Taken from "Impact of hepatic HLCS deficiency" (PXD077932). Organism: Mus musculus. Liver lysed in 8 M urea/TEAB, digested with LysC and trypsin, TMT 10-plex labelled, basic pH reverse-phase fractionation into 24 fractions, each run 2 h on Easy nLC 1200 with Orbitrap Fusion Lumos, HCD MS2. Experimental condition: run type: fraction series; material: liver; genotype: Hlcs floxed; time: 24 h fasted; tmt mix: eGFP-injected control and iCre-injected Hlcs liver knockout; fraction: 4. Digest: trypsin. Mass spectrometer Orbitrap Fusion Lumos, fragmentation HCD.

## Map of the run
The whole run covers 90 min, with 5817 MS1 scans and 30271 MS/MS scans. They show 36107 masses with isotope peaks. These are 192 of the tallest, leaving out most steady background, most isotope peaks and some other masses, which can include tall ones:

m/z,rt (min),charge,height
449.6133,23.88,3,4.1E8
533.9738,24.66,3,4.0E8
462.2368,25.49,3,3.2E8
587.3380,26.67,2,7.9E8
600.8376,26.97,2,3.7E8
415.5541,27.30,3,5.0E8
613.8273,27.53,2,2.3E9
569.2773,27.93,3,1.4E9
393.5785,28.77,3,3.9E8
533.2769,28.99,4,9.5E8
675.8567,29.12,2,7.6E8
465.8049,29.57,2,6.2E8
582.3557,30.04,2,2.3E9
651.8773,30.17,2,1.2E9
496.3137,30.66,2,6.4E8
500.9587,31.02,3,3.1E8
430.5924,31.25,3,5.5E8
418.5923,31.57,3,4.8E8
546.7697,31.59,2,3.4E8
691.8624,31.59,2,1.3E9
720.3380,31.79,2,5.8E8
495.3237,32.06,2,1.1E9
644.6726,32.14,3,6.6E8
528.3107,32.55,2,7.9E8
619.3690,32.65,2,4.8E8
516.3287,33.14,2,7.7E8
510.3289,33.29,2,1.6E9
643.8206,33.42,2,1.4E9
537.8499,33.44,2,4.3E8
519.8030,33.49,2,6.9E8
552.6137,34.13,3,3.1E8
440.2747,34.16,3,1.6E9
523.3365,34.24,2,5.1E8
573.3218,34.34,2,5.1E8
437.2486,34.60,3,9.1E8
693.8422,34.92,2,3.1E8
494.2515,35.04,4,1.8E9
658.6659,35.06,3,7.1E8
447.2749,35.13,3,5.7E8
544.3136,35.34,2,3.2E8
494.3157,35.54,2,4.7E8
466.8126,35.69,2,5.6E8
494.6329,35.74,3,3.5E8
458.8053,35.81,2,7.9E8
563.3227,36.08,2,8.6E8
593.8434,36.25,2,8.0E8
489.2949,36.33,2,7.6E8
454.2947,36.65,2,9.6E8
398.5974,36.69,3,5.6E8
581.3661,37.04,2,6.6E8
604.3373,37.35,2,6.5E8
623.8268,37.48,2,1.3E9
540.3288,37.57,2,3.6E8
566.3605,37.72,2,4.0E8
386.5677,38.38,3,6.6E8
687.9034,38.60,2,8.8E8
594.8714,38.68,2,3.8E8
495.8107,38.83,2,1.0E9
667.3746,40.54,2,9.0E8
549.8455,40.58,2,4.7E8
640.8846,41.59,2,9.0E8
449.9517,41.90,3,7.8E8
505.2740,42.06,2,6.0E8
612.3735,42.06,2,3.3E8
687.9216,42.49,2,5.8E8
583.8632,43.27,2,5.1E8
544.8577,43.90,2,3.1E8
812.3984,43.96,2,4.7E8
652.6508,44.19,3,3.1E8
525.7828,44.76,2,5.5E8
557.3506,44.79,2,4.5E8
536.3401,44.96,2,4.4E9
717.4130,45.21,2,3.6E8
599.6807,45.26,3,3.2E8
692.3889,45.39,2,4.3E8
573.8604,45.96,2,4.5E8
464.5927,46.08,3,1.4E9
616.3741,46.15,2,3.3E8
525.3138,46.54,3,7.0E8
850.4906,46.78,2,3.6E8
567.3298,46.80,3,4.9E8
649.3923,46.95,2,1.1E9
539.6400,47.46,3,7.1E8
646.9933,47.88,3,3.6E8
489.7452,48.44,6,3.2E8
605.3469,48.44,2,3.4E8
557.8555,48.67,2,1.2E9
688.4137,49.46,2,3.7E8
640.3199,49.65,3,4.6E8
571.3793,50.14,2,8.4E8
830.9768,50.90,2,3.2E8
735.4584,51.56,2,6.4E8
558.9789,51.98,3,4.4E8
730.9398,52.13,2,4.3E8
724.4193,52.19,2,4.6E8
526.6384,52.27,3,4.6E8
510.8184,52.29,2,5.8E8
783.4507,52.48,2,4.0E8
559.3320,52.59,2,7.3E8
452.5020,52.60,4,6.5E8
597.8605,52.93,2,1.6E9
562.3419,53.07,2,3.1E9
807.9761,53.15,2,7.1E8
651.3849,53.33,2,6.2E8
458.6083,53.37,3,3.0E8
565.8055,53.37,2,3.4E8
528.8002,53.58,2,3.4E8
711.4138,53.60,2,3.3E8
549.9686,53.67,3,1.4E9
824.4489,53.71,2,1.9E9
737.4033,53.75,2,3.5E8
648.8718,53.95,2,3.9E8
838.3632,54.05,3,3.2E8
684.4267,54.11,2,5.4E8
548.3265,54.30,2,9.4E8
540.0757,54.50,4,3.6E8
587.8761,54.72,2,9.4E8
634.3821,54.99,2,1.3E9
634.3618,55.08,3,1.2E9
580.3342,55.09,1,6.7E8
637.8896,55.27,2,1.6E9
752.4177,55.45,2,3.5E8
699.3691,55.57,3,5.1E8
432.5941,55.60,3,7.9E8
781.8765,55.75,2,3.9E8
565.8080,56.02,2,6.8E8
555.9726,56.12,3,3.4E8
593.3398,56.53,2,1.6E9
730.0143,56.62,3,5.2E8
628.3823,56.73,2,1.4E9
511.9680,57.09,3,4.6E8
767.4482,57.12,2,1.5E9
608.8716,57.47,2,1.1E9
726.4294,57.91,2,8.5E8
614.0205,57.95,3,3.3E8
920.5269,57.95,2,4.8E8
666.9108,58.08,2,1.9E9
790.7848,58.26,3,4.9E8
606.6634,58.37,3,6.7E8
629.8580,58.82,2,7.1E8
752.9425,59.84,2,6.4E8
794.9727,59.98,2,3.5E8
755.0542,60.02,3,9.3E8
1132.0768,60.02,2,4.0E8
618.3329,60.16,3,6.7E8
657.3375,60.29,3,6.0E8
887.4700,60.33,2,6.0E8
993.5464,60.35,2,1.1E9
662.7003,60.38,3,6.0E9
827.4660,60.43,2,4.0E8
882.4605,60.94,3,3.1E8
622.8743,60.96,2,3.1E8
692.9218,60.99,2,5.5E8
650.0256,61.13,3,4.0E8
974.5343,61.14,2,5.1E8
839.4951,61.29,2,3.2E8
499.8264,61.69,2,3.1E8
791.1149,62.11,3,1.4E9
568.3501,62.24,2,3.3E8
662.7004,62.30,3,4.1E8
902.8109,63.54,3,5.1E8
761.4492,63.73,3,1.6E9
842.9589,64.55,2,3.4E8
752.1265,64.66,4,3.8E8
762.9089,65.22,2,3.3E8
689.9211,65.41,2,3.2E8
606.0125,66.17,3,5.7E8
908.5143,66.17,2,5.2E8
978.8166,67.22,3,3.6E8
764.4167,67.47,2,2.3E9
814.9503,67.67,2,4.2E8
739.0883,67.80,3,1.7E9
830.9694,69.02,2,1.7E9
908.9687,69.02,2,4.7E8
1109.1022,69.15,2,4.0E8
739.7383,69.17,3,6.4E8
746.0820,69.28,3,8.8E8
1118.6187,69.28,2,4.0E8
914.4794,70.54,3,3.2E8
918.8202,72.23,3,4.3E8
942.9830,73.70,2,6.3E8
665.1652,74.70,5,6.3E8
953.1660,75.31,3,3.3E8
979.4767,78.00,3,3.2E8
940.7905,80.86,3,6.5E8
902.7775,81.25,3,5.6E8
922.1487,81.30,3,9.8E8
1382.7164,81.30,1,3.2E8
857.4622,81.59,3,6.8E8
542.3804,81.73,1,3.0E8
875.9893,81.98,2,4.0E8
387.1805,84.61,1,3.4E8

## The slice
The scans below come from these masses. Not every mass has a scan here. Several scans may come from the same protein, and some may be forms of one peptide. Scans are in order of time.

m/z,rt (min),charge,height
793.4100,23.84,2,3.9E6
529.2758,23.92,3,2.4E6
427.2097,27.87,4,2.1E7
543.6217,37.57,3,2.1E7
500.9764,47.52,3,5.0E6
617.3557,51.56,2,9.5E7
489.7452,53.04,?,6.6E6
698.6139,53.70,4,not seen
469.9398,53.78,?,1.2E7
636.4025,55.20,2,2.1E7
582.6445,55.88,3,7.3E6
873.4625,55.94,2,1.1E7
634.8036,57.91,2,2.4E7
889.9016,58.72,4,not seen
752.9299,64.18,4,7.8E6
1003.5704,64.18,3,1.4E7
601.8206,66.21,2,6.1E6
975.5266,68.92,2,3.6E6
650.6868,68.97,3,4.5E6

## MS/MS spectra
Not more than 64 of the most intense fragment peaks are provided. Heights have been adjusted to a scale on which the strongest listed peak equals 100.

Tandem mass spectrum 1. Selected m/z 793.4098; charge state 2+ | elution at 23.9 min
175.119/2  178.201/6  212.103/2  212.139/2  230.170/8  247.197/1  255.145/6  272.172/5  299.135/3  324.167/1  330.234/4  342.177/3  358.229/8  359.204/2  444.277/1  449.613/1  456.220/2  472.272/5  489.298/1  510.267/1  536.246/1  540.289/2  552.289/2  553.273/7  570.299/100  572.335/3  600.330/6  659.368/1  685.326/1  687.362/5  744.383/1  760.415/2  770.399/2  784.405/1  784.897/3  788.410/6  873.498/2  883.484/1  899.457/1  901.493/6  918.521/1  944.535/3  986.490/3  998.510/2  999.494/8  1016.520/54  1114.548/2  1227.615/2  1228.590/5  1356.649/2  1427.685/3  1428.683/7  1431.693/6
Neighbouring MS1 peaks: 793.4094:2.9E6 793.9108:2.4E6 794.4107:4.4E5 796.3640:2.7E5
Likeliest peptide: [TMT6plex]-QNQSTLDPNSPR - 0.99
Peak annotations:
175.119/2[y1]  178.201/6[n/a]  212.103/2[internal PN]  212.139/2[n/a]  230.170/8[tag ion]  247.197/1[n/a]  255.145/6[y2-NH3]  272.172/5[y2]  299.135/3[internal PNS]  324.167/1[n/a]  330.234/4[a1]  342.177/3[y3-NH3]  358.229/8[b1]  359.204/2[y3]  444.277/1[a2]  449.613/1[n/a]  456.220/2[y4-NH3]  472.272/5[b2]  489.298/1[n/a]  510.267/1[n/a]  536.246/1[n/a]  540.289/2[n/a]  552.289/2[y5-H2O]  553.273/7[y5-NH3]  570.299/100[y5]  572.335/3[a3]  600.330/6[b3]  659.368/1[a4]  685.326/1[y6]  687.362/5[b4]  744.383/1[n/a]  760.415/2[a5]  770.399/2[b5-H2O]  784.405/1[precursor-H2O 2+]  784.897/3[precursor-NH3 2+]  788.410/6[b5]  873.498/2[a6]  883.484/1[b6-H2O]  899.457/1[y8]  901.493/6[b6]  918.521/1[n/a]  944.535/3[n/a]  986.490/3[y9]  998.510/2[b7-H2O]  999.494/8[b7-NH3]  1016.520/54[b7]  1114.548/2[y10]  1227.615/2[b9]  1228.590/5[y11]  1356.649/2[n/a]  1427.685/3[n/a]  1428.683/7[n/a]  1431.693/6[n/a]

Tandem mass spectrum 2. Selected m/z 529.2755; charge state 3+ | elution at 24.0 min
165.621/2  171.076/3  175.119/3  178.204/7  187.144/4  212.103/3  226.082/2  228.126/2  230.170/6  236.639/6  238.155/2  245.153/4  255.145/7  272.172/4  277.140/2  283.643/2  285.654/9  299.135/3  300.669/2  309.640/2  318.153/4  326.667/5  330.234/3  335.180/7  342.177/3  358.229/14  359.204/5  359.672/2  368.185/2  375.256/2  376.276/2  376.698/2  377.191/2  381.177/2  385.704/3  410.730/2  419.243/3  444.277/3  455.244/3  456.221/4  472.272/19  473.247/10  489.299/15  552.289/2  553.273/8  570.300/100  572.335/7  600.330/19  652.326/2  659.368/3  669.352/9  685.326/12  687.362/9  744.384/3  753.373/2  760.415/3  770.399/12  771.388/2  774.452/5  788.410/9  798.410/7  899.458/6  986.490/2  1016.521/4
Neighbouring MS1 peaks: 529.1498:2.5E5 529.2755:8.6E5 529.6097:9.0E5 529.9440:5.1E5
Same neutral mass as scan 1, in a different charge state and at about the same time. Recurring here: that scan's b7, y1, y2, y3, y5, y6, y8 and y9.
Likeliest peptide: [TMT6plex]-QNQSTLDPNSPR - 0.99
Peak annotations:
165.621/2[n/a]  171.076/3[n/a]  175.119/3[y1]  178.204/7[n/a]  187.144/4[n/a]  212.103/3[internal PN]  226.082/2[n/a]  228.126/2[n/a]  230.170/6[tag ion]  236.639/6[n/a]  238.155/2[n/a]  245.153/4[n/a]  255.145/7[y2-NH3]  272.172/4[y2]  277.140/2[y5-NH3 2+]  283.643/2[n/a]  285.654/9[y5 2+]  299.135/3[internal PNS]  300.669/2[n/a]  309.640/2[n/a]  318.153/4[n/a]  326.667/5[n/a]  330.234/3[a1]  335.180/7[n/a]  342.177/3[y3-NH3]  358.229/14[b1]  359.204/5[y3]  359.672/2[n/a]  368.185/2[n/a]  375.256/2[n/a]  376.276/2[n/a]  376.698/2[n/a]  377.191/2[n/a]  381.177/2[n/a]  385.704/3[n/a]  410.730/2[n/a]  419.243/3[n/a]  444.277/3[a2]  455.244/3[b2-NH3]  456.221/4[y4-NH3]  472.272/19[b2]  473.247/10[y4]  489.299/15[n/a]  552.289/2[y5-H2O]  553.273/8[y5-NH3]  570.300/100[y5]  572.335/7[a3]  600.330/19[b3]  652.326/2[n/a]  659.368/3[a4]  669.352/9[b4-H2O]  685.326/12[y6]  687.362/9[b4]  744.384/3[n/a]  753.373/2[n/a]  760.415/3[a5]  770.399/12[b5-H2O]  771.388/2[b5-NH3]  774.452/5[n/a]  788.410/9[b5]  798.410/7[y7]  899.458/6[y8]  986.490/2[y9]  1016.521/4[b7]

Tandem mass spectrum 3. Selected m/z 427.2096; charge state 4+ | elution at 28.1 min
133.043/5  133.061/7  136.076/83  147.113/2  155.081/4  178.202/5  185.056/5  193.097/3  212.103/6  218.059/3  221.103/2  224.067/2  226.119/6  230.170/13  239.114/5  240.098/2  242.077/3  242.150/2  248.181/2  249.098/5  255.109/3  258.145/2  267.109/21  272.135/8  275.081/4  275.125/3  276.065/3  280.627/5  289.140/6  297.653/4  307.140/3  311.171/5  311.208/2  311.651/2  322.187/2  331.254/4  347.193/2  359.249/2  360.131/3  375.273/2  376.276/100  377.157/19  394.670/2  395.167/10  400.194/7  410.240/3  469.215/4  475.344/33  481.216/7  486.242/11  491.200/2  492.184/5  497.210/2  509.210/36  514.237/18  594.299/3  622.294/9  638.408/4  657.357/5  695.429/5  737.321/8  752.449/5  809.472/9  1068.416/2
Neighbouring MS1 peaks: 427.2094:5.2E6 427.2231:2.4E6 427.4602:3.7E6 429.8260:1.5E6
Likeliest peptide: HEQNIDC[Carbamidomethyl]GGGYVK[TMT6plex] - 0.99
Peak annotations:
133.043/5[C(cam) immonium]  133.061/7[n/a]  136.076/83[Y immonium]  147.113/2[n/a]  155.081/4[n/a]  178.202/5[n/a]  185.056/5[n/a]  193.097/3[n/a]  212.103/6[n/a]  218.059/3[internal C[Carbamidomethyl]G]  221.103/2[n/a]  224.067/2[n/a]  226.119/6[n/a]  230.170/13[tag ion]  239.114/5[a2]  240.098/2[n/a]  242.077/3[n/a]  242.150/2[n/a]  248.181/2[n/a]  249.098/5[b2-H2O]  255.109/3[b4 2+]  258.145/2[n/a]  267.109/21[b2]  272.135/8[n/a]  275.081/4[internal C[Carbamidomethyl]GG]  275.125/3[n/a]  276.065/3[internal DC[Carbamidomethyl]]  280.627/5[n/a]  289.140/6[n/a]  297.653/4[n/a]  307.140/3[n/a]  311.171/5[n/a]  311.208/2[n/a]  311.651/2[b5 2+]  322.187/2[n/a]  331.254/4[n/a]  347.193/2[n/a]  359.249/2[y1-NH3]  360.131/3[n/a]  375.273/2[n/a]  376.276/100[y1]  377.157/19[b3-H2O]  394.670/2[n/a]  395.167/10[b3]  400.194/7[n/a]  410.240/3[n/a]  469.215/4[n/a]  475.344/33[y2]  481.216/7[a4]  486.242/11[n/a]  491.200/2[b4-H2O]  492.184/5[b4-NH3]  497.210/2[n/a]  509.210/36[b4]  514.237/18[n/a]  594.299/3[a5]  622.294/9[b5]  638.408/4[y3]  657.357/5[n/a]  695.429/5[y4]  737.321/8[b6]  752.449/5[y5]  809.472/9[y6]  1068.416/2[b10]

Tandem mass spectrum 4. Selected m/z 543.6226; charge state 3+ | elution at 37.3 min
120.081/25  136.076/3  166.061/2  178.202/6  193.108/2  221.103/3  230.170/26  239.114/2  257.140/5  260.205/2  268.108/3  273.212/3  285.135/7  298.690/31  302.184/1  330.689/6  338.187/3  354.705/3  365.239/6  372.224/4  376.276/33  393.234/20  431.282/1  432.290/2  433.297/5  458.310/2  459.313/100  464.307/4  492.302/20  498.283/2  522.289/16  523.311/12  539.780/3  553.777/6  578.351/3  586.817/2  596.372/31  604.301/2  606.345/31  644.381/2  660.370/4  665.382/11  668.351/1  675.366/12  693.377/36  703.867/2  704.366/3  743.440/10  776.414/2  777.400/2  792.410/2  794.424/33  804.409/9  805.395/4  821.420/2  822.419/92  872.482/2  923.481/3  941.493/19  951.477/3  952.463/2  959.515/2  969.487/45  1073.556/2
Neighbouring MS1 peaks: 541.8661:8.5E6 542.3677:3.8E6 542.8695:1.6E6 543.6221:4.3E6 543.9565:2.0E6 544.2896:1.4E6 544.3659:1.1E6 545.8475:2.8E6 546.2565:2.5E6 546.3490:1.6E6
Likeliest peptide: [TMT6plex]-YVNSEFHM[Oxidation]K[TMT6plex] - 0.99
Peak annotations:
120.081/25[F immonium]  136.076/3[Y immonium]  166.061/2[n/a]  178.202/6[n/a]  193.108/2[n/a]  221.103/3[n/a]  230.170/26[tag ion]  239.114/2[n/a]  257.140/5[internal FH-CO]  260.205/2[n/a]  268.108/3[n/a]  273.212/3[n/a]  285.135/7[internal FH]  298.690/31[y3-CH4SO 2+]  302.184/1[n/a]  330.689/6[y3 2+]  338.187/3[n/a]  354.705/3[n/a]  365.239/6[a1]  372.224/4[n/a]  376.276/33[y1]  393.234/20[b1]  431.282/1[n/a]  432.290/2[n/a]  433.297/5[n/a]  458.310/2[n/a]  459.313/100[y2-CH4SO]  464.307/4[a2]  492.302/20[b2]  498.283/2[n/a]  522.289/16[precursor-CH4SO 3+]  523.311/12[y2]  539.780/3[n/a]  553.777/6[b7 2+]  578.351/3[a3]  586.817/2[n/a]  596.372/31[y3-CH4SO]  604.301/2[n/a]  606.345/31[b3]  644.381/2[n/a]  660.370/4[y3]  665.382/11[a4]  668.351/1[n/a]  675.366/12[b4-H2O]  693.377/36[b4]  703.867/2[n/a]  704.366/3[n/a]  743.440/10[y4-CH4SO]  776.414/2[n/a]  777.400/2[n/a]  792.410/2[n/a]  794.424/33[a5]  804.409/9[b5-H2O]  805.395/4[b5-NH3]  821.420/2[n/a]  822.419/92[b5]  872.482/2[y5-CH4SO]  923.481/3[n/a]  941.493/19[a6]  951.477/3[b6-H2O]  952.463/2[b6-NH3]  959.515/2[y6-CH4SO]  969.487/45[b6]  1073.556/2[y7-CH4SO]

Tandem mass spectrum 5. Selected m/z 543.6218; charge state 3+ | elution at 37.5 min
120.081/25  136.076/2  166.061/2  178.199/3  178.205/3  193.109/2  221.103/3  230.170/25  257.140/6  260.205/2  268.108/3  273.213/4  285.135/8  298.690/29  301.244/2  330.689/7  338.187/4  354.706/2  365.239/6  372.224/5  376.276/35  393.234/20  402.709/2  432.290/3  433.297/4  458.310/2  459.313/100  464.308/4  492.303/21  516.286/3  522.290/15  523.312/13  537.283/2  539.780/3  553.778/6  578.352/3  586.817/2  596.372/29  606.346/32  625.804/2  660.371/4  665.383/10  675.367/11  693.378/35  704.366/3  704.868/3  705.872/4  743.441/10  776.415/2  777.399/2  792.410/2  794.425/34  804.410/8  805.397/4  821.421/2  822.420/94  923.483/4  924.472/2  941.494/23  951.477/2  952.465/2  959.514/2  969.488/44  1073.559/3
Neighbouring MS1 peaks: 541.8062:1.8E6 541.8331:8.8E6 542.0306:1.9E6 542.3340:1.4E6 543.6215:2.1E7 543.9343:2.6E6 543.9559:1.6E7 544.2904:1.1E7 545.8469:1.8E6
The same precursor as scan 4 and at about the same time. Recurring here: that scan's b4, b5, b6, b7 2+, y1, y2, y3 and y3 2+.
Likeliest peptide: [TMT6plex]-YVNSEFHM[Oxidation]K[TMT6plex] - 0.99
Peak annotations:
120.081/25[F immonium]  136.076/2[Y immonium]  166.061/2[n/a]  178.199/3[n/a]  178.205/3[n/a]  193.109/2[n/a]  221.103/3[n/a]  230.170/25[tag ion]  257.140/6[internal FH-CO]  260.205/2[n/a]  268.108/3[n/a]  273.213/4[n/a]  285.135/8[internal FH]  298.690/29[y3-CH4SO 2+]  301.244/2[n/a]  330.689/7[y3 2+]  338.187/4[n/a]  354.706/2[n/a]  365.239/6[a1]  372.224/5[n/a]  376.276/35[y1]  393.234/20[b1]  402.709/2[n/a]  432.290/3[n/a]  433.297/4[n/a]  458.310/2[n/a]  459.313/100[y2-CH4SO]  464.308/4[a2]  492.303/21[b2]  516.286/3[n/a]  522.290/15[precursor-CH4SO 3+]  523.312/13[y2]  537.283/2[n/a]  539.780/3[n/a]  553.778/6[b7 2+]  578.352/3[a3]  586.817/2[n/a]  596.372/29[y3-CH4SO]  606.346/32[b3]  625.804/2[n/a]  660.371/4[y3]  665.383/10[a4]  675.367/11[b4-H2O]  693.378/35[b4]  704.366/3[n/a]  704.868/3[n/a]  705.872/4[n/a]  743.441/10[y4-CH4SO]  776.415/2[n/a]  777.399/2[n/a]  792.410/2[n/a]  794.425/34[a5]  804.410/8[b5-H2O]  805.397/4[b5-NH3]  821.421/2[n/a]  822.420/94[b5]  923.483/4[n/a]  924.472/2[n/a]  941.494/23[a6]  951.477/2[b6-H2O]  952.465/2[b6-NH3]  959.514/2[y6-CH4SO]  969.488/44[b6]  1073.559/3[y7-CH4SO]

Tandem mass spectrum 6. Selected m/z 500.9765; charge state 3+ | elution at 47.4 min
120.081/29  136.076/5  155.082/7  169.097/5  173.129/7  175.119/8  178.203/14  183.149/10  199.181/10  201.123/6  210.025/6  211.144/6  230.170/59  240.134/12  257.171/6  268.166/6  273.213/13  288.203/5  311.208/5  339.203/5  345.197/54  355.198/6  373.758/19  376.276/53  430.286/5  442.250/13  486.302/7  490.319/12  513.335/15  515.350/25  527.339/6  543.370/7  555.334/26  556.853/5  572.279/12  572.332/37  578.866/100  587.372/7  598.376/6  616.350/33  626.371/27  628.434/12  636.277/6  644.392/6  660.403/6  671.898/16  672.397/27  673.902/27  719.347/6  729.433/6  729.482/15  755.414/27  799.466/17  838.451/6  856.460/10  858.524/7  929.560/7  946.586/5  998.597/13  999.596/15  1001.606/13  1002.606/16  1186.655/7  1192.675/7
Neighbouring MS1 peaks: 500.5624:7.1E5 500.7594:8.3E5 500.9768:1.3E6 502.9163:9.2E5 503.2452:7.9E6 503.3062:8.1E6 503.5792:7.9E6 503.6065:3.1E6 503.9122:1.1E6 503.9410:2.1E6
Likeliest peptide: [TMT6plex]-DPLAETIRK[TMT6plex] - 0.99
Peak annotations:
120.081/29[n/a]  136.076/5[n/a]  155.082/7[n/a]  169.097/5[n/a]  173.129/7[n/a]  175.119/8[n/a]  178.203/14[n/a]  183.149/10[internal PL-CO]  199.181/10[n/a]  201.123/6[n/a]  210.025/6[n/a]  211.144/6[internal PL]  230.170/59[tag ion]  240.134/12[n/a]  257.171/6[n/a]  268.166/6[n/a]  273.213/13[n/a]  288.203/5[n/a]  311.208/5[n/a]  339.203/5[n/a]  345.197/54[b1]  355.198/6[n/a]  373.758/19[y4 2+]  376.276/53[y1]  430.286/5[n/a]  442.250/13[b2]  486.302/7[n/a]  490.319/12[n/a]  513.335/15[n/a]  515.350/25[y2-NH3]  527.339/6[a3]  543.370/7[n/a]  555.334/26[b3]  556.853/5[n/a]  572.279/12[n/a]  572.332/37[n/a]  578.866/100[y8 2+]  587.372/7[n/a]  598.376/6[a4]  616.350/33[n/a]  626.371/27[b4]  628.434/12[y3-NH3]  636.277/6[n/a]  644.392/6[n/a]  660.403/6[n/a]  671.898/16[n/a]  672.397/27[n/a]  673.902/27[n/a]  719.347/6[n/a]  729.433/6[n/a]  729.482/15[y4-NH3]  755.414/27[b5]  799.466/17[n/a]  838.451/6[b6-H2O]  856.460/10[b6]  858.524/7[y5-NH3]  929.560/7[y6-NH3]  946.586/5[y6]  998.597/13[n/a]  999.596/15[n/a]  1001.606/13[n/a]  1002.606/16[n/a]  1186.655/7[n/a]  1192.675/7[n/a]

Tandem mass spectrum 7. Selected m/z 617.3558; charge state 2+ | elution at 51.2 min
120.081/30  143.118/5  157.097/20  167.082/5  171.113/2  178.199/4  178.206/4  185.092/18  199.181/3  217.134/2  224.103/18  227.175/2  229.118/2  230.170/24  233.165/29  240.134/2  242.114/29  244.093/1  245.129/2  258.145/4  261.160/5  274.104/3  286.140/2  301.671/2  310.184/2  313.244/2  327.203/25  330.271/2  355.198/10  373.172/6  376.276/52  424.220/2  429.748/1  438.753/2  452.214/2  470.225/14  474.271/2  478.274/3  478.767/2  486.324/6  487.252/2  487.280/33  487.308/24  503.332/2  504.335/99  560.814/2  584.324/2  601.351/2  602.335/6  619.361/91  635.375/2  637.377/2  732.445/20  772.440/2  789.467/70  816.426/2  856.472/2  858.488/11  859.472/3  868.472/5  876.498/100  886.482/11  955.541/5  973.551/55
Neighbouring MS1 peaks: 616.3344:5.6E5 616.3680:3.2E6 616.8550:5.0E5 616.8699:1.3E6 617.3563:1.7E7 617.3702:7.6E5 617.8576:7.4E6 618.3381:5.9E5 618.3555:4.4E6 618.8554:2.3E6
Likeliest peptide: LFPSGLDQK[TMT6plex] - 0.99
Peak annotations:
120.081/30[F immonium]  143.118/5[internal GL-CO]  157.097/20[internal PS-CO]  167.082/5[internal PS-H2O]  171.113/2[internal GL]  178.199/4[n/a]  178.206/4[n/a]  185.092/18[internal PS]  199.181/3[n/a]  217.134/2[internal FP-CO]  224.103/18[internal PSG-H2O]  227.175/2[n/a]  229.118/2[internal LD]  230.170/24[tag ion]  233.165/29[a2]  240.134/2[internal SGL-H2O]  242.114/29[internal PSG]  244.093/1[internal DQ]  245.129/2[internal FP]  258.145/4[internal SGL]  261.160/5[b2]  274.104/3[n/a]  286.140/2[internal GLD]  301.671/2[n/a]  310.184/2[n/a]  313.244/2[n/a]  327.203/25[n/a]  330.271/2[n/a]  355.198/10[internal PSGL]  373.172/6[internal SGLD]  376.276/52[y1]  424.220/2[n/a]  429.748/1[y6-H2O 2+]  438.753/2[y6 2+]  452.214/2[n/a]  470.225/14[internal PSGLD]  474.271/2[n/a]  478.274/3[y7-H2O 2+]  478.767/2[y7-NH3 2+]  486.324/6[y2-H2O]  487.252/2[n/a]  487.280/33[y7 2+]  487.308/24[y2-NH3]  503.332/2[n/a]  504.335/99[y2]  560.814/2[y8 2+]  584.324/2[n/a]  601.351/2[y3-H2O]  602.335/6[y3-NH3]  619.361/91[y3]  635.375/2[n/a]  637.377/2[n/a]  732.445/20[y4]  772.440/2[y5-NH3]  789.467/70[y5]  816.426/2[n/a]  856.472/2[n/a]  858.488/11[y6-H2O]  859.472/3[y6-NH3]  868.472/5[n/a]  876.498/100[y6]  886.482/11[n/a]  955.541/5[y7-H2O]  973.551/55[y7]

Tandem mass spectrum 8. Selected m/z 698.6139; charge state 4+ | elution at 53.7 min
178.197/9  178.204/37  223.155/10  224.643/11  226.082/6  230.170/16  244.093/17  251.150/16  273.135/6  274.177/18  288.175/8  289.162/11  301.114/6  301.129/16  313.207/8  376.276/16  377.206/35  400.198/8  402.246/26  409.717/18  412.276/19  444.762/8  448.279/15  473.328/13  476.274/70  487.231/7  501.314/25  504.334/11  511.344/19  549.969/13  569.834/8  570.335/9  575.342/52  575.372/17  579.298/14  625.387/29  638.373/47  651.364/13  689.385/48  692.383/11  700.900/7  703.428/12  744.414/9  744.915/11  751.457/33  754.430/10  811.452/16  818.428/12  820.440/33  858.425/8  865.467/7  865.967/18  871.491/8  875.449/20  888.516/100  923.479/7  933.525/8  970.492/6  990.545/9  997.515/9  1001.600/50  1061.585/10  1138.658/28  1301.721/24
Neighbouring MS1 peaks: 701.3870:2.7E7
Likeliest peptide: [TMT6plex]-M[Oxidation]VVNEGADGGQSVYHIHLHVLGGR picked at isotope +1 - 0.99
Peak annotations:
178.197/9[n/a]  178.204/37[n/a]  223.155/10[internal HI-CO]  224.643/11[n/a]  226.082/6[internal NE-H2O]  230.170/16[tag ion]  244.093/17[internal NE]  251.150/16[internal HI]  273.135/6[internal YH-CO]  274.177/18[n/a]  288.175/8[n/a]  289.162/11[y3]  301.114/6[internal NEG]  301.129/16[internal YH]  313.207/8[n/a]  376.276/16[n/a]  377.206/35[b1]  400.198/8[internal VYH]  402.246/26[y4]  409.717/18[n/a]  412.276/19[b2-CH4SO]  444.762/8[y8 2+]  448.279/15[a2]  473.328/13[n/a]  476.274/70[b2]  487.231/7[internal SVYH]  501.314/25[y5]  504.334/11[n/a]  511.344/19[b3-CH4SO]  549.969/13[n/a]  569.834/8[y10 2+]  570.335/9[y10 2+ isotope]  575.342/52[b3]  575.372/17[n/a]  579.298/14[n/a]  625.387/29[b4-CH4SO]  638.373/47[y6]  651.364/13[y11 2+]  689.385/48[b4]  692.383/11[y12-NH3 2+]  700.900/7[y12 2+]  703.428/12[n/a]  744.414/9[y13 2+]  744.915/11[y13 2+ isotope]  751.457/33[y7]  754.430/10[b5-CH4SO]  811.452/16[b6-CH4SO]  818.428/12[b5]  820.440/33[n/a]  858.425/8[b6-NH3]  865.467/7[y16 2+]  865.967/18[y16 2+ isotope]  871.491/8[y8-NH3]  875.449/20[b6]  888.516/100[y8]  923.479/7[n/a]  933.525/8[n/a]  970.492/6[n/a]  990.545/9[n/a]  997.515/9[b8-CH4SO]  1001.600/50[y9]  1061.585/10[n/a]  1138.658/28[y10]  1301.721/24[y11]

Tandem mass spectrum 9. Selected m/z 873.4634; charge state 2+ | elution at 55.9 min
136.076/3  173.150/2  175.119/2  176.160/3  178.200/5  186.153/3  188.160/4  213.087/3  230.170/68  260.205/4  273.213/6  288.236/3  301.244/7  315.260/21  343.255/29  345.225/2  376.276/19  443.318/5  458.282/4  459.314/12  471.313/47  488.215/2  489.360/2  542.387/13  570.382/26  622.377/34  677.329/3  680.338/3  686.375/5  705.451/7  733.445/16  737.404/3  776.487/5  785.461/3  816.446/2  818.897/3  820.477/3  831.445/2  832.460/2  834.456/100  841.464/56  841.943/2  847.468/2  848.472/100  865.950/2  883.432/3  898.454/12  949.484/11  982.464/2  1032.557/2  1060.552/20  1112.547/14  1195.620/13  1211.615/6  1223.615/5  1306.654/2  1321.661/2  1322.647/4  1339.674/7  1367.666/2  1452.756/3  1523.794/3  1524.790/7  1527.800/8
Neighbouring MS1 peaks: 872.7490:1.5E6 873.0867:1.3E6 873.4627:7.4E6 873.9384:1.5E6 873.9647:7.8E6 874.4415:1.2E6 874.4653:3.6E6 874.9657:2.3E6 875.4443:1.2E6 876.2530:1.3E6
Likeliest peptide: [TMT6plex]-IQVYDPDYM[Oxidation]K[TMT6plex] - 0.99
Peak annotations:
136.076/3[Y immonium]  173.150/2[n/a]  175.119/2[n/a]  176.160/3[n/a]  178.200/5[n/a]  186.153/3[n/a]  188.160/4[n/a]  213.087/3[internal DP]  230.170/68[tag ion]  260.205/4[n/a]  273.213/6[n/a]  288.236/3[n/a]  301.244/7[n/a]  315.260/21[a1]  343.255/29[b1]  345.225/2[n/a]  376.276/19[y1]  443.318/5[a2]  458.282/4[n/a]  459.314/12[y2-CH4SO]  471.313/47[b2]  488.215/2[n/a]  489.360/2[n/a]  542.387/13[a3]  570.382/26[b3]  622.377/34[y3-CH4SO]  677.329/3[n/a]  680.338/3[n/a]  686.375/5[y3]  705.451/7[a4]  733.445/16[b4]  737.404/3[y4-CH4SO]  776.487/5[n/a]  785.461/3[n/a]  816.446/2[n/a]  818.897/3[n/a]  820.477/3[a5]  831.445/2[b5-NH3]  832.460/2[n/a]  834.456/100[y5-CH4SO]  841.464/56[precursor-CH4SO 2+]  841.943/2[n/a]  847.468/2[n/a]  848.472/100[b5]  865.950/2[n/a]  883.432/3[n/a]  898.454/12[y5]  949.484/11[y6-CH4SO]  982.464/2[n/a]  1032.557/2[a7]  1060.552/20[b7]  1112.547/14[y7-CH4SO]  1195.620/13[a8]  1211.615/6[y8-CH4SO]  1223.615/5[b8]  1306.654/2[b9-CH4SO]  1321.661/2[n/a]  1322.647/4[n/a]  1339.674/7[y9-CH4SO]  1367.666/2[n/a]  1452.756/3[n/a]  1523.794/3[n/a]  1524.790/7[n/a]  1527.800/8[n/a]

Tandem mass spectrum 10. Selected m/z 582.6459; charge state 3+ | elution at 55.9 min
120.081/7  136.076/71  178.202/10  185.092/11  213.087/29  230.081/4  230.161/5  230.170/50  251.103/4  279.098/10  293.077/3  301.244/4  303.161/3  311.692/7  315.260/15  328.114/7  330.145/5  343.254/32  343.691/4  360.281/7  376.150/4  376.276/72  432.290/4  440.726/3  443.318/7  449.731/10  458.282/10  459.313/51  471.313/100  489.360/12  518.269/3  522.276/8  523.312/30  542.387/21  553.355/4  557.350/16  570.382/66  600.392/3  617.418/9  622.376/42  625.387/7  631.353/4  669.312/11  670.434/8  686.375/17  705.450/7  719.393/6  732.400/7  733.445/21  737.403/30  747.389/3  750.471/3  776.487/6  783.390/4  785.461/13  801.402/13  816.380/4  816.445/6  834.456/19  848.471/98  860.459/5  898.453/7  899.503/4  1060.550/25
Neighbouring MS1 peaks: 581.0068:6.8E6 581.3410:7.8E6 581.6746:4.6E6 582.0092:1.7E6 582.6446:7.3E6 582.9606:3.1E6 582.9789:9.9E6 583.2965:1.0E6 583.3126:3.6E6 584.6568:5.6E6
The same neutral mass as scan 9, in a different charge state and at about the same time. Recurring here: that scan's b2, b3, b4, b5, b7, y1, y3 and y5.
Likeliest peptide: [TMT6plex]-IQVYDPDYM[Oxidation]K[TMT6plex] - 0.99
Peak annotations:
120.081/7[n/a]  136.076/71[Y immonium]  178.202/10[n/a]  185.092/11[internal DP-CO]  213.087/29[internal DP]  230.081/4[n/a]  230.161/5[n/a]  230.170/50[tag ion]  251.103/4[internal YD-CO]  279.098/10[internal YD]  293.077/3[n/a]  301.244/4[n/a]  303.161/3[n/a]  311.692/7[y3-CH4SO 2+]  315.260/15[a1]  328.114/7[internal DPD]  330.145/5[n/a]  343.254/32[b1]  343.691/4[y3 2+]  360.281/7[n/a]  376.150/4[internal YDP]  376.276/72[y1]  432.290/4[n/a]  440.726/3[y5-H2O 2+]  443.318/7[a2]  449.731/10[y5 2+]  458.282/10[n/a]  459.313/51[y2-CH4SO]  471.313/100[b2]  489.360/12[n/a]  518.269/3[n/a]  522.276/8[n/a]  523.312/30[y2]  542.387/21[a3]  553.355/4[b3-NH3]  557.350/16[n/a]  570.382/66[b3]  600.392/3[n/a]  617.418/9[n/a]  622.376/42[y3-CH4SO]  625.387/7[n/a]  631.353/4[n/a]  669.312/11[n/a]  670.434/8[n/a]  686.375/17[y3]  705.450/7[a4]  719.393/6[n/a]  732.400/7[n/a]  733.445/21[b4]  737.403/30[y4-CH4SO]  747.389/3[n/a]  750.471/3[n/a]  776.487/6[n/a]  783.390/4[y4-H2O]  785.461/13[n/a]  801.402/13[y4]  816.380/4[n/a]  816.445/6[n/a]  834.456/19[y5-CH4SO]  848.471/98[b5]  860.459/5[n/a]  898.453/7[y5]  899.503/4[n/a]  1060.550/25[b7]
Probably mixed in: [TMT6plex]-VEVLDNTQQLK[TMT6plex] (3+, m/z 582.35): b2 458.282; y2 489.360; b3 557.350; y3 617.418; b4 670.434; b5 785.461; b6 899.503

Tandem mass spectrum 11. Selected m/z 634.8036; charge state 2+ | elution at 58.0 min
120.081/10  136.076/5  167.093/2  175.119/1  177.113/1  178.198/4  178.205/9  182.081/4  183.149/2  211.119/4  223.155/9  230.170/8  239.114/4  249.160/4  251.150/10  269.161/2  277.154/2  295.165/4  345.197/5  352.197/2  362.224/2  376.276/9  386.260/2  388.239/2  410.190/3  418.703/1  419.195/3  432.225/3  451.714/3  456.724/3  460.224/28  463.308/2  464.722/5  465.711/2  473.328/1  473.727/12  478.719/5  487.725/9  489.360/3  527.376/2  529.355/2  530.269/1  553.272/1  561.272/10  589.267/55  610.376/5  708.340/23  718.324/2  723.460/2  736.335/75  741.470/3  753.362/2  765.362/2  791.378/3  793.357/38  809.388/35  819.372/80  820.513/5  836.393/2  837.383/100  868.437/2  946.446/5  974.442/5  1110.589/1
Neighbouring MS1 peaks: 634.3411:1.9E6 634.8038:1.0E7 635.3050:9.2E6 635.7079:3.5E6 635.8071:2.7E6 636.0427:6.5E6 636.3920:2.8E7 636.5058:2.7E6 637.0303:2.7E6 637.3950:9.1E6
Likeliest peptide: [TMT6plex]-DDEFTHLY - 0.99
Peak annotations:
120.081/10[F immonium]  136.076/5[Y immonium]  167.093/2[n/a]  175.119/1[n/a]  177.113/1[n/a]  178.198/4[n/a]  178.205/9[n/a]  182.081/4[y1]  183.149/2[n/a]  211.119/4[internal TH-CO]  223.155/9[internal HL-CO]  230.170/8[tag ion]  239.114/4[internal TH]  249.160/4[n/a]  251.150/10[internal HL]  269.161/2[n/a]  277.154/2[y2-H2O]  295.165/4[y2]  345.197/5[b1]  352.197/2[internal THL]  362.224/2[n/a]  376.276/9[n/a]  386.260/2[n/a]  388.239/2[n/a]  410.190/3[n/a]  418.703/1[n/a]  419.195/3[n/a]  432.225/3[y3]  451.714/3[n/a]  456.724/3[n/a]  460.224/28[b2]  463.308/2[n/a]  464.722/5[n/a]  465.711/2[n/a]  473.328/1[n/a]  473.727/12[n/a]  478.719/5[b6-H2O 2+]  487.725/9[b6 2+]  489.360/3[n/a]  527.376/2[n/a]  529.355/2[n/a]  530.269/1[n/a]  553.272/1[n/a]  561.272/10[a3]  589.267/55[b3]  610.376/5[n/a]  708.340/23[a4]  718.324/2[b4-H2O]  723.460/2[n/a]  736.335/75[b4]  741.470/3[n/a]  753.362/2[n/a]  765.362/2[n/a]  791.378/3[y6-H2O]  793.357/38[n/a]  809.388/35[y6]  819.372/80[b5-H2O]  820.513/5[n/a]  836.393/2[n/a]  837.383/100[b5]  868.437/2[n/a]  946.446/5[a6]  974.442/5[b6]  1110.589/1[n/a]

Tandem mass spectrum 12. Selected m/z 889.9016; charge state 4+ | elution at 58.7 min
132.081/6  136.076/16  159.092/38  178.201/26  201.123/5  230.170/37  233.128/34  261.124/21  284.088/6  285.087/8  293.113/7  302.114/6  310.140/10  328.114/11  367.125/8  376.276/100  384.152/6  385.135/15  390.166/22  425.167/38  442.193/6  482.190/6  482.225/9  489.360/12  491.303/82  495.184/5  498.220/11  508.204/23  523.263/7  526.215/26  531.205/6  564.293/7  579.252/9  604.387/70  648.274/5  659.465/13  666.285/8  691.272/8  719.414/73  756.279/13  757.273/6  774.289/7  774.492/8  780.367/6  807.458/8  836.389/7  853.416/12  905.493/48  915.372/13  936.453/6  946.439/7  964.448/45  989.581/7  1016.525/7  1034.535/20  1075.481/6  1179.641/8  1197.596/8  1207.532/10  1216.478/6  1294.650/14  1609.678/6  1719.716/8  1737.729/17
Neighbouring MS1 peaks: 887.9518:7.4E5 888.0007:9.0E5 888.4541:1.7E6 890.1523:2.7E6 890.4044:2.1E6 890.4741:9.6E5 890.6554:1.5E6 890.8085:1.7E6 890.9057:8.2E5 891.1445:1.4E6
Likeliest peptide: EGDTQNEPSGEAHSLGQPPDDTPYEWDLDK[TMT6plex] - 0.90
Peak annotations:
132.081/6[n/a]  136.076/16[Y immonium]  159.092/38[W immonium]  178.201/26[n/a]  201.123/5[internal SL]  230.170/37[tag ion]  233.128/34[internal PY-CO]  261.124/21[internal PY]  284.088/6[b3-H2O]  285.087/8[n/a]  293.113/7[internal YE]  302.114/6[internal WD]  310.140/10[internal PPD]  328.114/11[internal PDD]  367.125/8[n/a]  376.276/100[y1]  384.152/6[n/a]  385.135/15[b4-H2O]  390.166/22[internal PYE]  425.167/38[internal PPDD]  442.193/6[internal PSGEA]  482.190/6[n/a]  482.225/9[n/a]  489.360/12[n/a]  491.303/82[y2]  495.184/5[n/a]  498.220/11[n/a]  508.204/23[n/a]  523.263/7[n/a]  526.215/26[internal PPDDT]  531.205/6[b5]  564.293/7[n/a]  579.252/9[internal PSGEAH]  604.387/70[y3]  648.274/5[n/a]  659.465/13[n/a]  666.285/8[n/a]  691.272/8[internal PYEWD]  719.414/73[y4]  756.279/13[b7-H2O]  757.273/6[n/a]  774.289/7[b7]  774.492/8[n/a]  780.367/6[n/a]  807.458/8[n/a]  836.389/7[n/a]  853.416/12[n/a]  905.493/48[y5]  915.372/13[n/a]  936.453/6[n/a]  946.439/7[n/a]  964.448/45[n/a]  989.581/7[n/a]  1016.525/7[y6-H2O]  1034.535/20[y6]  1075.481/6[n/a]  1179.641/8[n/a]  1197.596/8[y7]  1207.532/10[n/a]  1216.478/6[n/a]  1294.650/14[y8]  1609.678/6[b16]  1719.716/8[b17-H2O]  1737.729/17[b17]

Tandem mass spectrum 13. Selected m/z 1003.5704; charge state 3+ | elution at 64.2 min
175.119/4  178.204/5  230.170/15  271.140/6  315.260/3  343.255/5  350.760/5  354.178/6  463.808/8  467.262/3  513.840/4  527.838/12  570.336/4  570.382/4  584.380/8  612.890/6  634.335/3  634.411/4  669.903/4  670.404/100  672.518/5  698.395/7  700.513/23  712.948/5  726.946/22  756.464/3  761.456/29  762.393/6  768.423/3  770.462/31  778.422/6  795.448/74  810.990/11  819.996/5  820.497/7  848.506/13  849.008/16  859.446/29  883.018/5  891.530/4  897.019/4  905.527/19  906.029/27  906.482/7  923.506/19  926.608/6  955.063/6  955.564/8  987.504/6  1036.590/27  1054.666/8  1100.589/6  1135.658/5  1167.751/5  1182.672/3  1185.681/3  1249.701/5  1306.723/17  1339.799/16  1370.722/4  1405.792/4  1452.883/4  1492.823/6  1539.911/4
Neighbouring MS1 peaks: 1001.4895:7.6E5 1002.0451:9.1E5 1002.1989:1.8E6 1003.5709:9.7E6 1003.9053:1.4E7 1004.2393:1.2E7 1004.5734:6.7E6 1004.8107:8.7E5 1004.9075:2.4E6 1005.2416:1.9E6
Likeliest peptide: [TMT6plex]-LK[TMT6plex]PEQLGDISVGNVLQPGAGAIM[Oxidation]AR - 0.99
Peak annotations:
175.119/4[y1]  178.204/5[n/a]  230.170/15[tag ion]  271.140/6[internal VGN]  315.260/3[a1]  343.255/5[b1]  350.760/5[b2 2+]  354.178/6[internal QPGA]  463.808/8[b4 2+]  467.262/3[internal PGAGAI]  513.840/4[n/a]  527.838/12[b5 2+]  570.336/4[y6-CH4SO]  570.382/4[n/a]  584.380/8[b6 2+]  612.890/6[b7 2+]  634.335/3[y6]  634.411/4[n/a]  669.903/4[n/a]  670.404/100[b8 2+]  672.518/5[a2]  698.395/7[y8-CH4SO]  700.513/23[b2]  712.948/5[n/a]  726.946/22[b9 2+]  756.464/3[n/a]  761.456/29[b10-H2O 2+]  762.393/6[y8]  768.423/3[n/a]  770.462/31[b10 2+]  778.422/6[n/a]  795.448/74[y9-CH4SO]  810.990/11[b11-H2O 2+]  819.996/5[b11 2+]  820.497/7[b11 2+ isotope]  848.506/13[b12 2+]  849.008/16[b12 2+ isotope]  859.446/29[y9]  883.018/5[n/a]  891.530/4[n/a]  897.019/4[b13-NH3 2+]  905.527/19[b13 2+]  906.029/27[b13 2+ isotope]  906.482/7[n/a]  923.506/19[y10-CH4SO]  926.608/6[b4]  955.063/6[b14 2+]  955.564/8[b14 2+ isotope]  987.504/6[y10]  1036.590/27[y11-CH4SO]  1054.666/8[b5]  1100.589/6[y11]  1135.658/5[y12-CH4SO]  1167.751/5[b6]  1182.672/3[n/a]  1185.681/3[n/a]  1249.701/5[y13-CH4SO]  1306.723/17[y14-CH4SO]  1339.799/16[b8]  1370.722/4[y14]  1405.792/4[y15-CH4SO]  1452.883/4[b9]  1492.823/6[y16-CH4SO]  1539.911/4[b10]

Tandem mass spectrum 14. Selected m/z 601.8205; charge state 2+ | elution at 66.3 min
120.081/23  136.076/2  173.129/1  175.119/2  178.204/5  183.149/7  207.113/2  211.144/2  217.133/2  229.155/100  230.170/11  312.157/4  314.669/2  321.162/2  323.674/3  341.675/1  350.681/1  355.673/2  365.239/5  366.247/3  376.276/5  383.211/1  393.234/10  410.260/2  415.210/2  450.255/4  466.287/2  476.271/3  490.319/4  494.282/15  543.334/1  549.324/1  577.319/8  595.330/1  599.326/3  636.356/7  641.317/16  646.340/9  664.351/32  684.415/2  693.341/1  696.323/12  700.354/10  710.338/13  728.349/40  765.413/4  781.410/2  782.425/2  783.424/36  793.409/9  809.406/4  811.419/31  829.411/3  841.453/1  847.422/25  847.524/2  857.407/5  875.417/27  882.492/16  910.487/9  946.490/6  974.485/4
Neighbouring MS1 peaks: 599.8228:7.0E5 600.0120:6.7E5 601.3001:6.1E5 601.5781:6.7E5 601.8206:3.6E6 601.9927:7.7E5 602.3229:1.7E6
Likeliest peptide: [TMT6plex]-YTM[Oxidation]SFVPI - 0.99
Peak annotations:
120.081/23[F immonium]  136.076/2[Y immonium]  173.129/1[n/a]  175.119/2[n/a]  178.204/5[n/a]  183.149/7[n/a]  207.113/2[n/a]  211.144/2[y2-H2O]  217.133/2[n/a]  229.155/100[y2]  230.170/11[tag ion]  312.157/4[n/a]  314.669/2[n/a]  321.162/2[n/a]  323.674/3[n/a]  341.675/1[n/a]  350.681/1[n/a]  355.673/2[n/a]  365.239/5[a1]  366.247/3[n/a]  376.276/5[n/a]  383.211/1[n/a]  393.234/10[b1]  410.260/2[n/a]  415.210/2[n/a]  450.255/4[n/a]  466.287/2[a2]  476.271/3[b2-H2O]  490.319/4[n/a]  494.282/15[b2]  543.334/1[n/a]  549.324/1[n/a]  577.319/8[b3-CH4SO]  595.330/1[n/a]  599.326/3[n/a]  636.356/7[n/a]  641.317/16[b3]  646.340/9[n/a]  664.351/32[b4-CH4SO]  684.415/2[n/a]  693.341/1[n/a]  696.323/12[n/a]  700.354/10[a4]  710.338/13[b4-H2O]  728.349/40[b4]  765.413/4[n/a]  781.410/2[n/a]  782.425/2[n/a]  783.424/36[n/a]  793.409/9[n/a]  809.406/4[n/a]  811.419/31[b5-CH4SO]  829.411/3[n/a]  841.453/1[n/a]  847.422/25[a5]  847.524/2[n/a]  857.407/5[b5-H2O]  875.417/27[b5]  882.492/16[n/a]  910.487/9[b6-CH4SO]  946.490/6[a6]  974.485/4[b6]

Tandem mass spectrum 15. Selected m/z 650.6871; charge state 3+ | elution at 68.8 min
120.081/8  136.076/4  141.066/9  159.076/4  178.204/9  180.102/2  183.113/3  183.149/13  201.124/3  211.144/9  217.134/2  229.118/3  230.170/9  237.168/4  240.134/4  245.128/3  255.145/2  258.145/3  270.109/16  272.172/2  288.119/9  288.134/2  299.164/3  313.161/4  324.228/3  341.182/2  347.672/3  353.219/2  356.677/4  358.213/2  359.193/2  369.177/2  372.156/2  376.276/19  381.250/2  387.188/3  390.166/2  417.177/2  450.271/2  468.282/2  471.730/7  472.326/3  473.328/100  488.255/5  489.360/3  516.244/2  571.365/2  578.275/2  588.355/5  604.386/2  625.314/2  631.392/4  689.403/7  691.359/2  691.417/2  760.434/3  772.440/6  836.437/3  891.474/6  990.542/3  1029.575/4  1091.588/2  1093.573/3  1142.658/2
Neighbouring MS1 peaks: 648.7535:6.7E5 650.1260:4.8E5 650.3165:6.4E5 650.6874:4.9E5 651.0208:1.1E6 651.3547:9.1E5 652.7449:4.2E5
Likeliest peptide: GTEVFPILGSLM[Oxidation]TDPK[TMT6plex] - 0.99
Peak annotations:
120.081/8[F immonium]  136.076/4[n/a]  141.066/9[b2-H2O]  159.076/4[b2]  178.204/9[n/a]  180.102/2[n/a]  183.113/3[internal SL-H2O]  183.149/13[internal PI-CO]  201.124/3[internal SL]  211.144/9[internal PI]  217.134/2[internal FP-CO]  229.118/3[internal EV]  230.170/9[tag ion]  237.168/4[y2 2+]  240.134/4[internal LGS-H2O]  245.128/3[internal FP]  255.145/2[n/a]  258.145/3[internal LGS]  270.109/16[b3-H2O]  272.172/2[n/a]  288.119/9[b3]  288.134/2[n/a]  299.164/3[n/a]  313.161/4[n/a]  324.228/3[internal PIL]  341.182/2[n/a]  347.672/3[n/a]  353.219/2[n/a]  356.677/4[n/a]  358.213/2[internal FPI]  359.193/2[a4]  369.177/2[b4-H2O]  372.156/2[n/a]  376.276/19[y1]  381.250/2[internal PILG]  387.188/3[b4]  390.166/2[n/a]  417.177/2[n/a]  450.271/2[n/a]  468.282/2[internal PILGS]  471.730/7[n/a]  472.326/3[n/a]  473.328/100[y2]  488.255/5[n/a]  489.360/3[n/a]  516.244/2[b5-H2O]  571.365/2[n/a]  578.275/2[n/a]  588.355/5[y3]  604.386/2[n/a]  625.314/2[n/a]  631.392/4[n/a]  689.403/7[y4]  691.359/2[n/a]  691.417/2[n/a]  760.434/3[n/a]  772.440/6[y5-CH4SO]  836.437/3[y5]  891.474/6[n/a]  990.542/3[n/a]  1029.575/4[y8-CH4SO]  1091.588/2[n/a]  1093.573/3[y8]  1142.658/2[y9-CH4SO]

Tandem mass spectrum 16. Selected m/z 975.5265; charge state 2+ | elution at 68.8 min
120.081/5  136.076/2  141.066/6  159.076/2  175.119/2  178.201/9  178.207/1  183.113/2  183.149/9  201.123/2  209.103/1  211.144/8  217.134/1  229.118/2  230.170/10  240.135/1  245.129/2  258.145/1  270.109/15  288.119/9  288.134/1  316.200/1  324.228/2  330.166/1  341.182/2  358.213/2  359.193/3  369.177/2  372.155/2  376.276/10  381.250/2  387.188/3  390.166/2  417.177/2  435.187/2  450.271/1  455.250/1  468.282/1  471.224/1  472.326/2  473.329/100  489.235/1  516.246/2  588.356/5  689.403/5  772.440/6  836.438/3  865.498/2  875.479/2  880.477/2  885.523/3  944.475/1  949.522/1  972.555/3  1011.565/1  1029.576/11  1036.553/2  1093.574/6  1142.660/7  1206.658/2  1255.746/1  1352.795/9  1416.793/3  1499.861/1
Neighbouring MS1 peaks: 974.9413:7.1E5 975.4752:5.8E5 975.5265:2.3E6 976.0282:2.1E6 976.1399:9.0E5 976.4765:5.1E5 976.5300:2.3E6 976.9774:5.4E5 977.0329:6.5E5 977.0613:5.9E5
Same neutral mass as scan 15, in a different charge state and at about the same time. Shared peaks include scan 15's b3, b4, y1, y2, y3, y4, y5 and y8.
Likeliest peptide: GTEVFPILGSLM[Oxidation]TDPK[TMT6plex] - 0.99
Peak annotations:
120.081/5[F immonium]  136.076/2[n/a]  141.066/6[b2-H2O]  159.076/2[b2]  175.119/2[n/a]  178.201/9[n/a]  178.207/1[n/a]  183.113/2[internal SL-H2O]  183.149/9[internal PI-CO]  201.123/2[internal SL]  209.103/1[n/a]  211.144/8[internal PI]  217.134/1[internal FP-CO]  229.118/2[internal EV]  230.170/10[tag ion]  240.135/1[internal LGS-H2O]  245.129/2[internal FP]  258.145/1[internal LGS]  270.109/15[b3-H2O]  288.119/9[b3]  288.134/1[n/a]  316.200/1[n/a]  324.228/2[internal PIL]  330.166/1[internal TEV]  341.182/2[n/a]  358.213/2[internal FPI]  359.193/3[a4]  369.177/2[b4-H2O]  372.155/2[n/a]  376.276/10[y1]  381.250/2[internal PILG]  387.188/3[b4]  390.166/2[n/a]  417.177/2[n/a]  435.187/2[n/a]  450.271/1[n/a]  455.250/1[n/a]  468.282/1[internal PILGS]  471.224/1[n/a]  472.326/2[n/a]  473.329/100[y2]  489.235/1[n/a]  516.246/2[b5-H2O]  588.356/5[y3]  689.403/5[y4]  772.440/6[y5-CH4SO]  836.438/3[y5]  865.498/2[n/a]  875.479/2[n/a]  880.477/2[n/a]  885.523/3[y6-CH4SO]  944.475/1[n/a]  949.522/1[y6]  972.555/3[y7-CH4SO]  1011.565/1[n/a]  1029.576/11[y8-CH4SO]  1036.553/2[y7]  1093.574/6[y8]  1142.660/7[y9-CH4SO]  1206.658/2[y9]  1255.746/1[y10-CH4SO]  1352.795/9[y11-CH4SO]  1416.793/3[y11]  1499.861/1[y12-CH4SO]

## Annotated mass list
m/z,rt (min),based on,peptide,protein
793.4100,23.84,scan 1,[TMT6plex]-QNQSTLDPNSPR,Cyp2a12
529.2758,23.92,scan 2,[TMT6plex]-QNQSTLDPNSPR,Cyp2a12
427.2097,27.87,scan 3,HEQNIDC[Carbamidomethyl]GGGYVK[TMT6plex],Calr
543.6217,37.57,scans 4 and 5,[TMT6plex]-YVNSEFHM[Oxidation]K[TMT6plex],Cyp2a12
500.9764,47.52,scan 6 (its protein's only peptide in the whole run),[TMT6plex]-DPLAETIRK[TMT6plex],Mug2 (rests on one peptide)
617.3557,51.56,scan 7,LFPSGLDQK[TMT6plex],Calr
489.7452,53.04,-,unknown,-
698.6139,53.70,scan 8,[TMT6plex]-M[Oxidation]VVNEGADGGQSVYHIHLHVLGGR picked at isotope +1,Hint1
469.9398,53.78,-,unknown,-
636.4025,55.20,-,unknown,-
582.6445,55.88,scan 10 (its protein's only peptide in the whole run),[TMT6plex]-IQVYDPDYM[Oxidation]K[TMT6plex],Cyp4a12a (or a close relative) (rests on one peptide)
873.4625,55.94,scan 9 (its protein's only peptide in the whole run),[TMT6plex]-IQVYDPDYM[Oxidation]K[TMT6plex],Cyp4a12a (or a close relative) (rests on one peptide)
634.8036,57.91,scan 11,[TMT6plex]-DDEFTHLY,Calr
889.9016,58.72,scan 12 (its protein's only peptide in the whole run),EGDTQNEPSGEAHSLGQPPDDTPYEWDLDK[TMT6plex],Htatsf1 (rests on one peptide)
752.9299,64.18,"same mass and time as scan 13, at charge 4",[TMT6plex]-LK[TMT6plex]PEQLGDISVGNVLQPGAGAIM[Oxidation]AR,Acaa1b
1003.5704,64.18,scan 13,[TMT6plex]-LK[TMT6plex]PEQLGDISVGNVLQPGAGAIM[Oxidation]AR,Acaa1b
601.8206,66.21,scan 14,[TMT6plex]-YTM[Oxidation]SFVPI,Cyp2a12
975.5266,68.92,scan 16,GTEVFPILGSLM[Oxidation]TDPK[TMT6plex],Cyp2a12
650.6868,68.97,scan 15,GTEVFPILGSLM[Oxidation]TDPK[TMT6plex],Cyp2a12

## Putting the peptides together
- Scans 1, 2, 4, 5, 14, 15 and 16: 4 peptides of Cytochrome P450 2A12 (Cyp2a12, P56593). These scans cover residues 253-264, 279-287, 386-401 and 485-492 of its 492 residues.
- Scans 3, 7 and 11: 3 peptides of Calreticulin (Calr, P14211). These scans cover residues 99-120 and 165-172 of its 416 residues.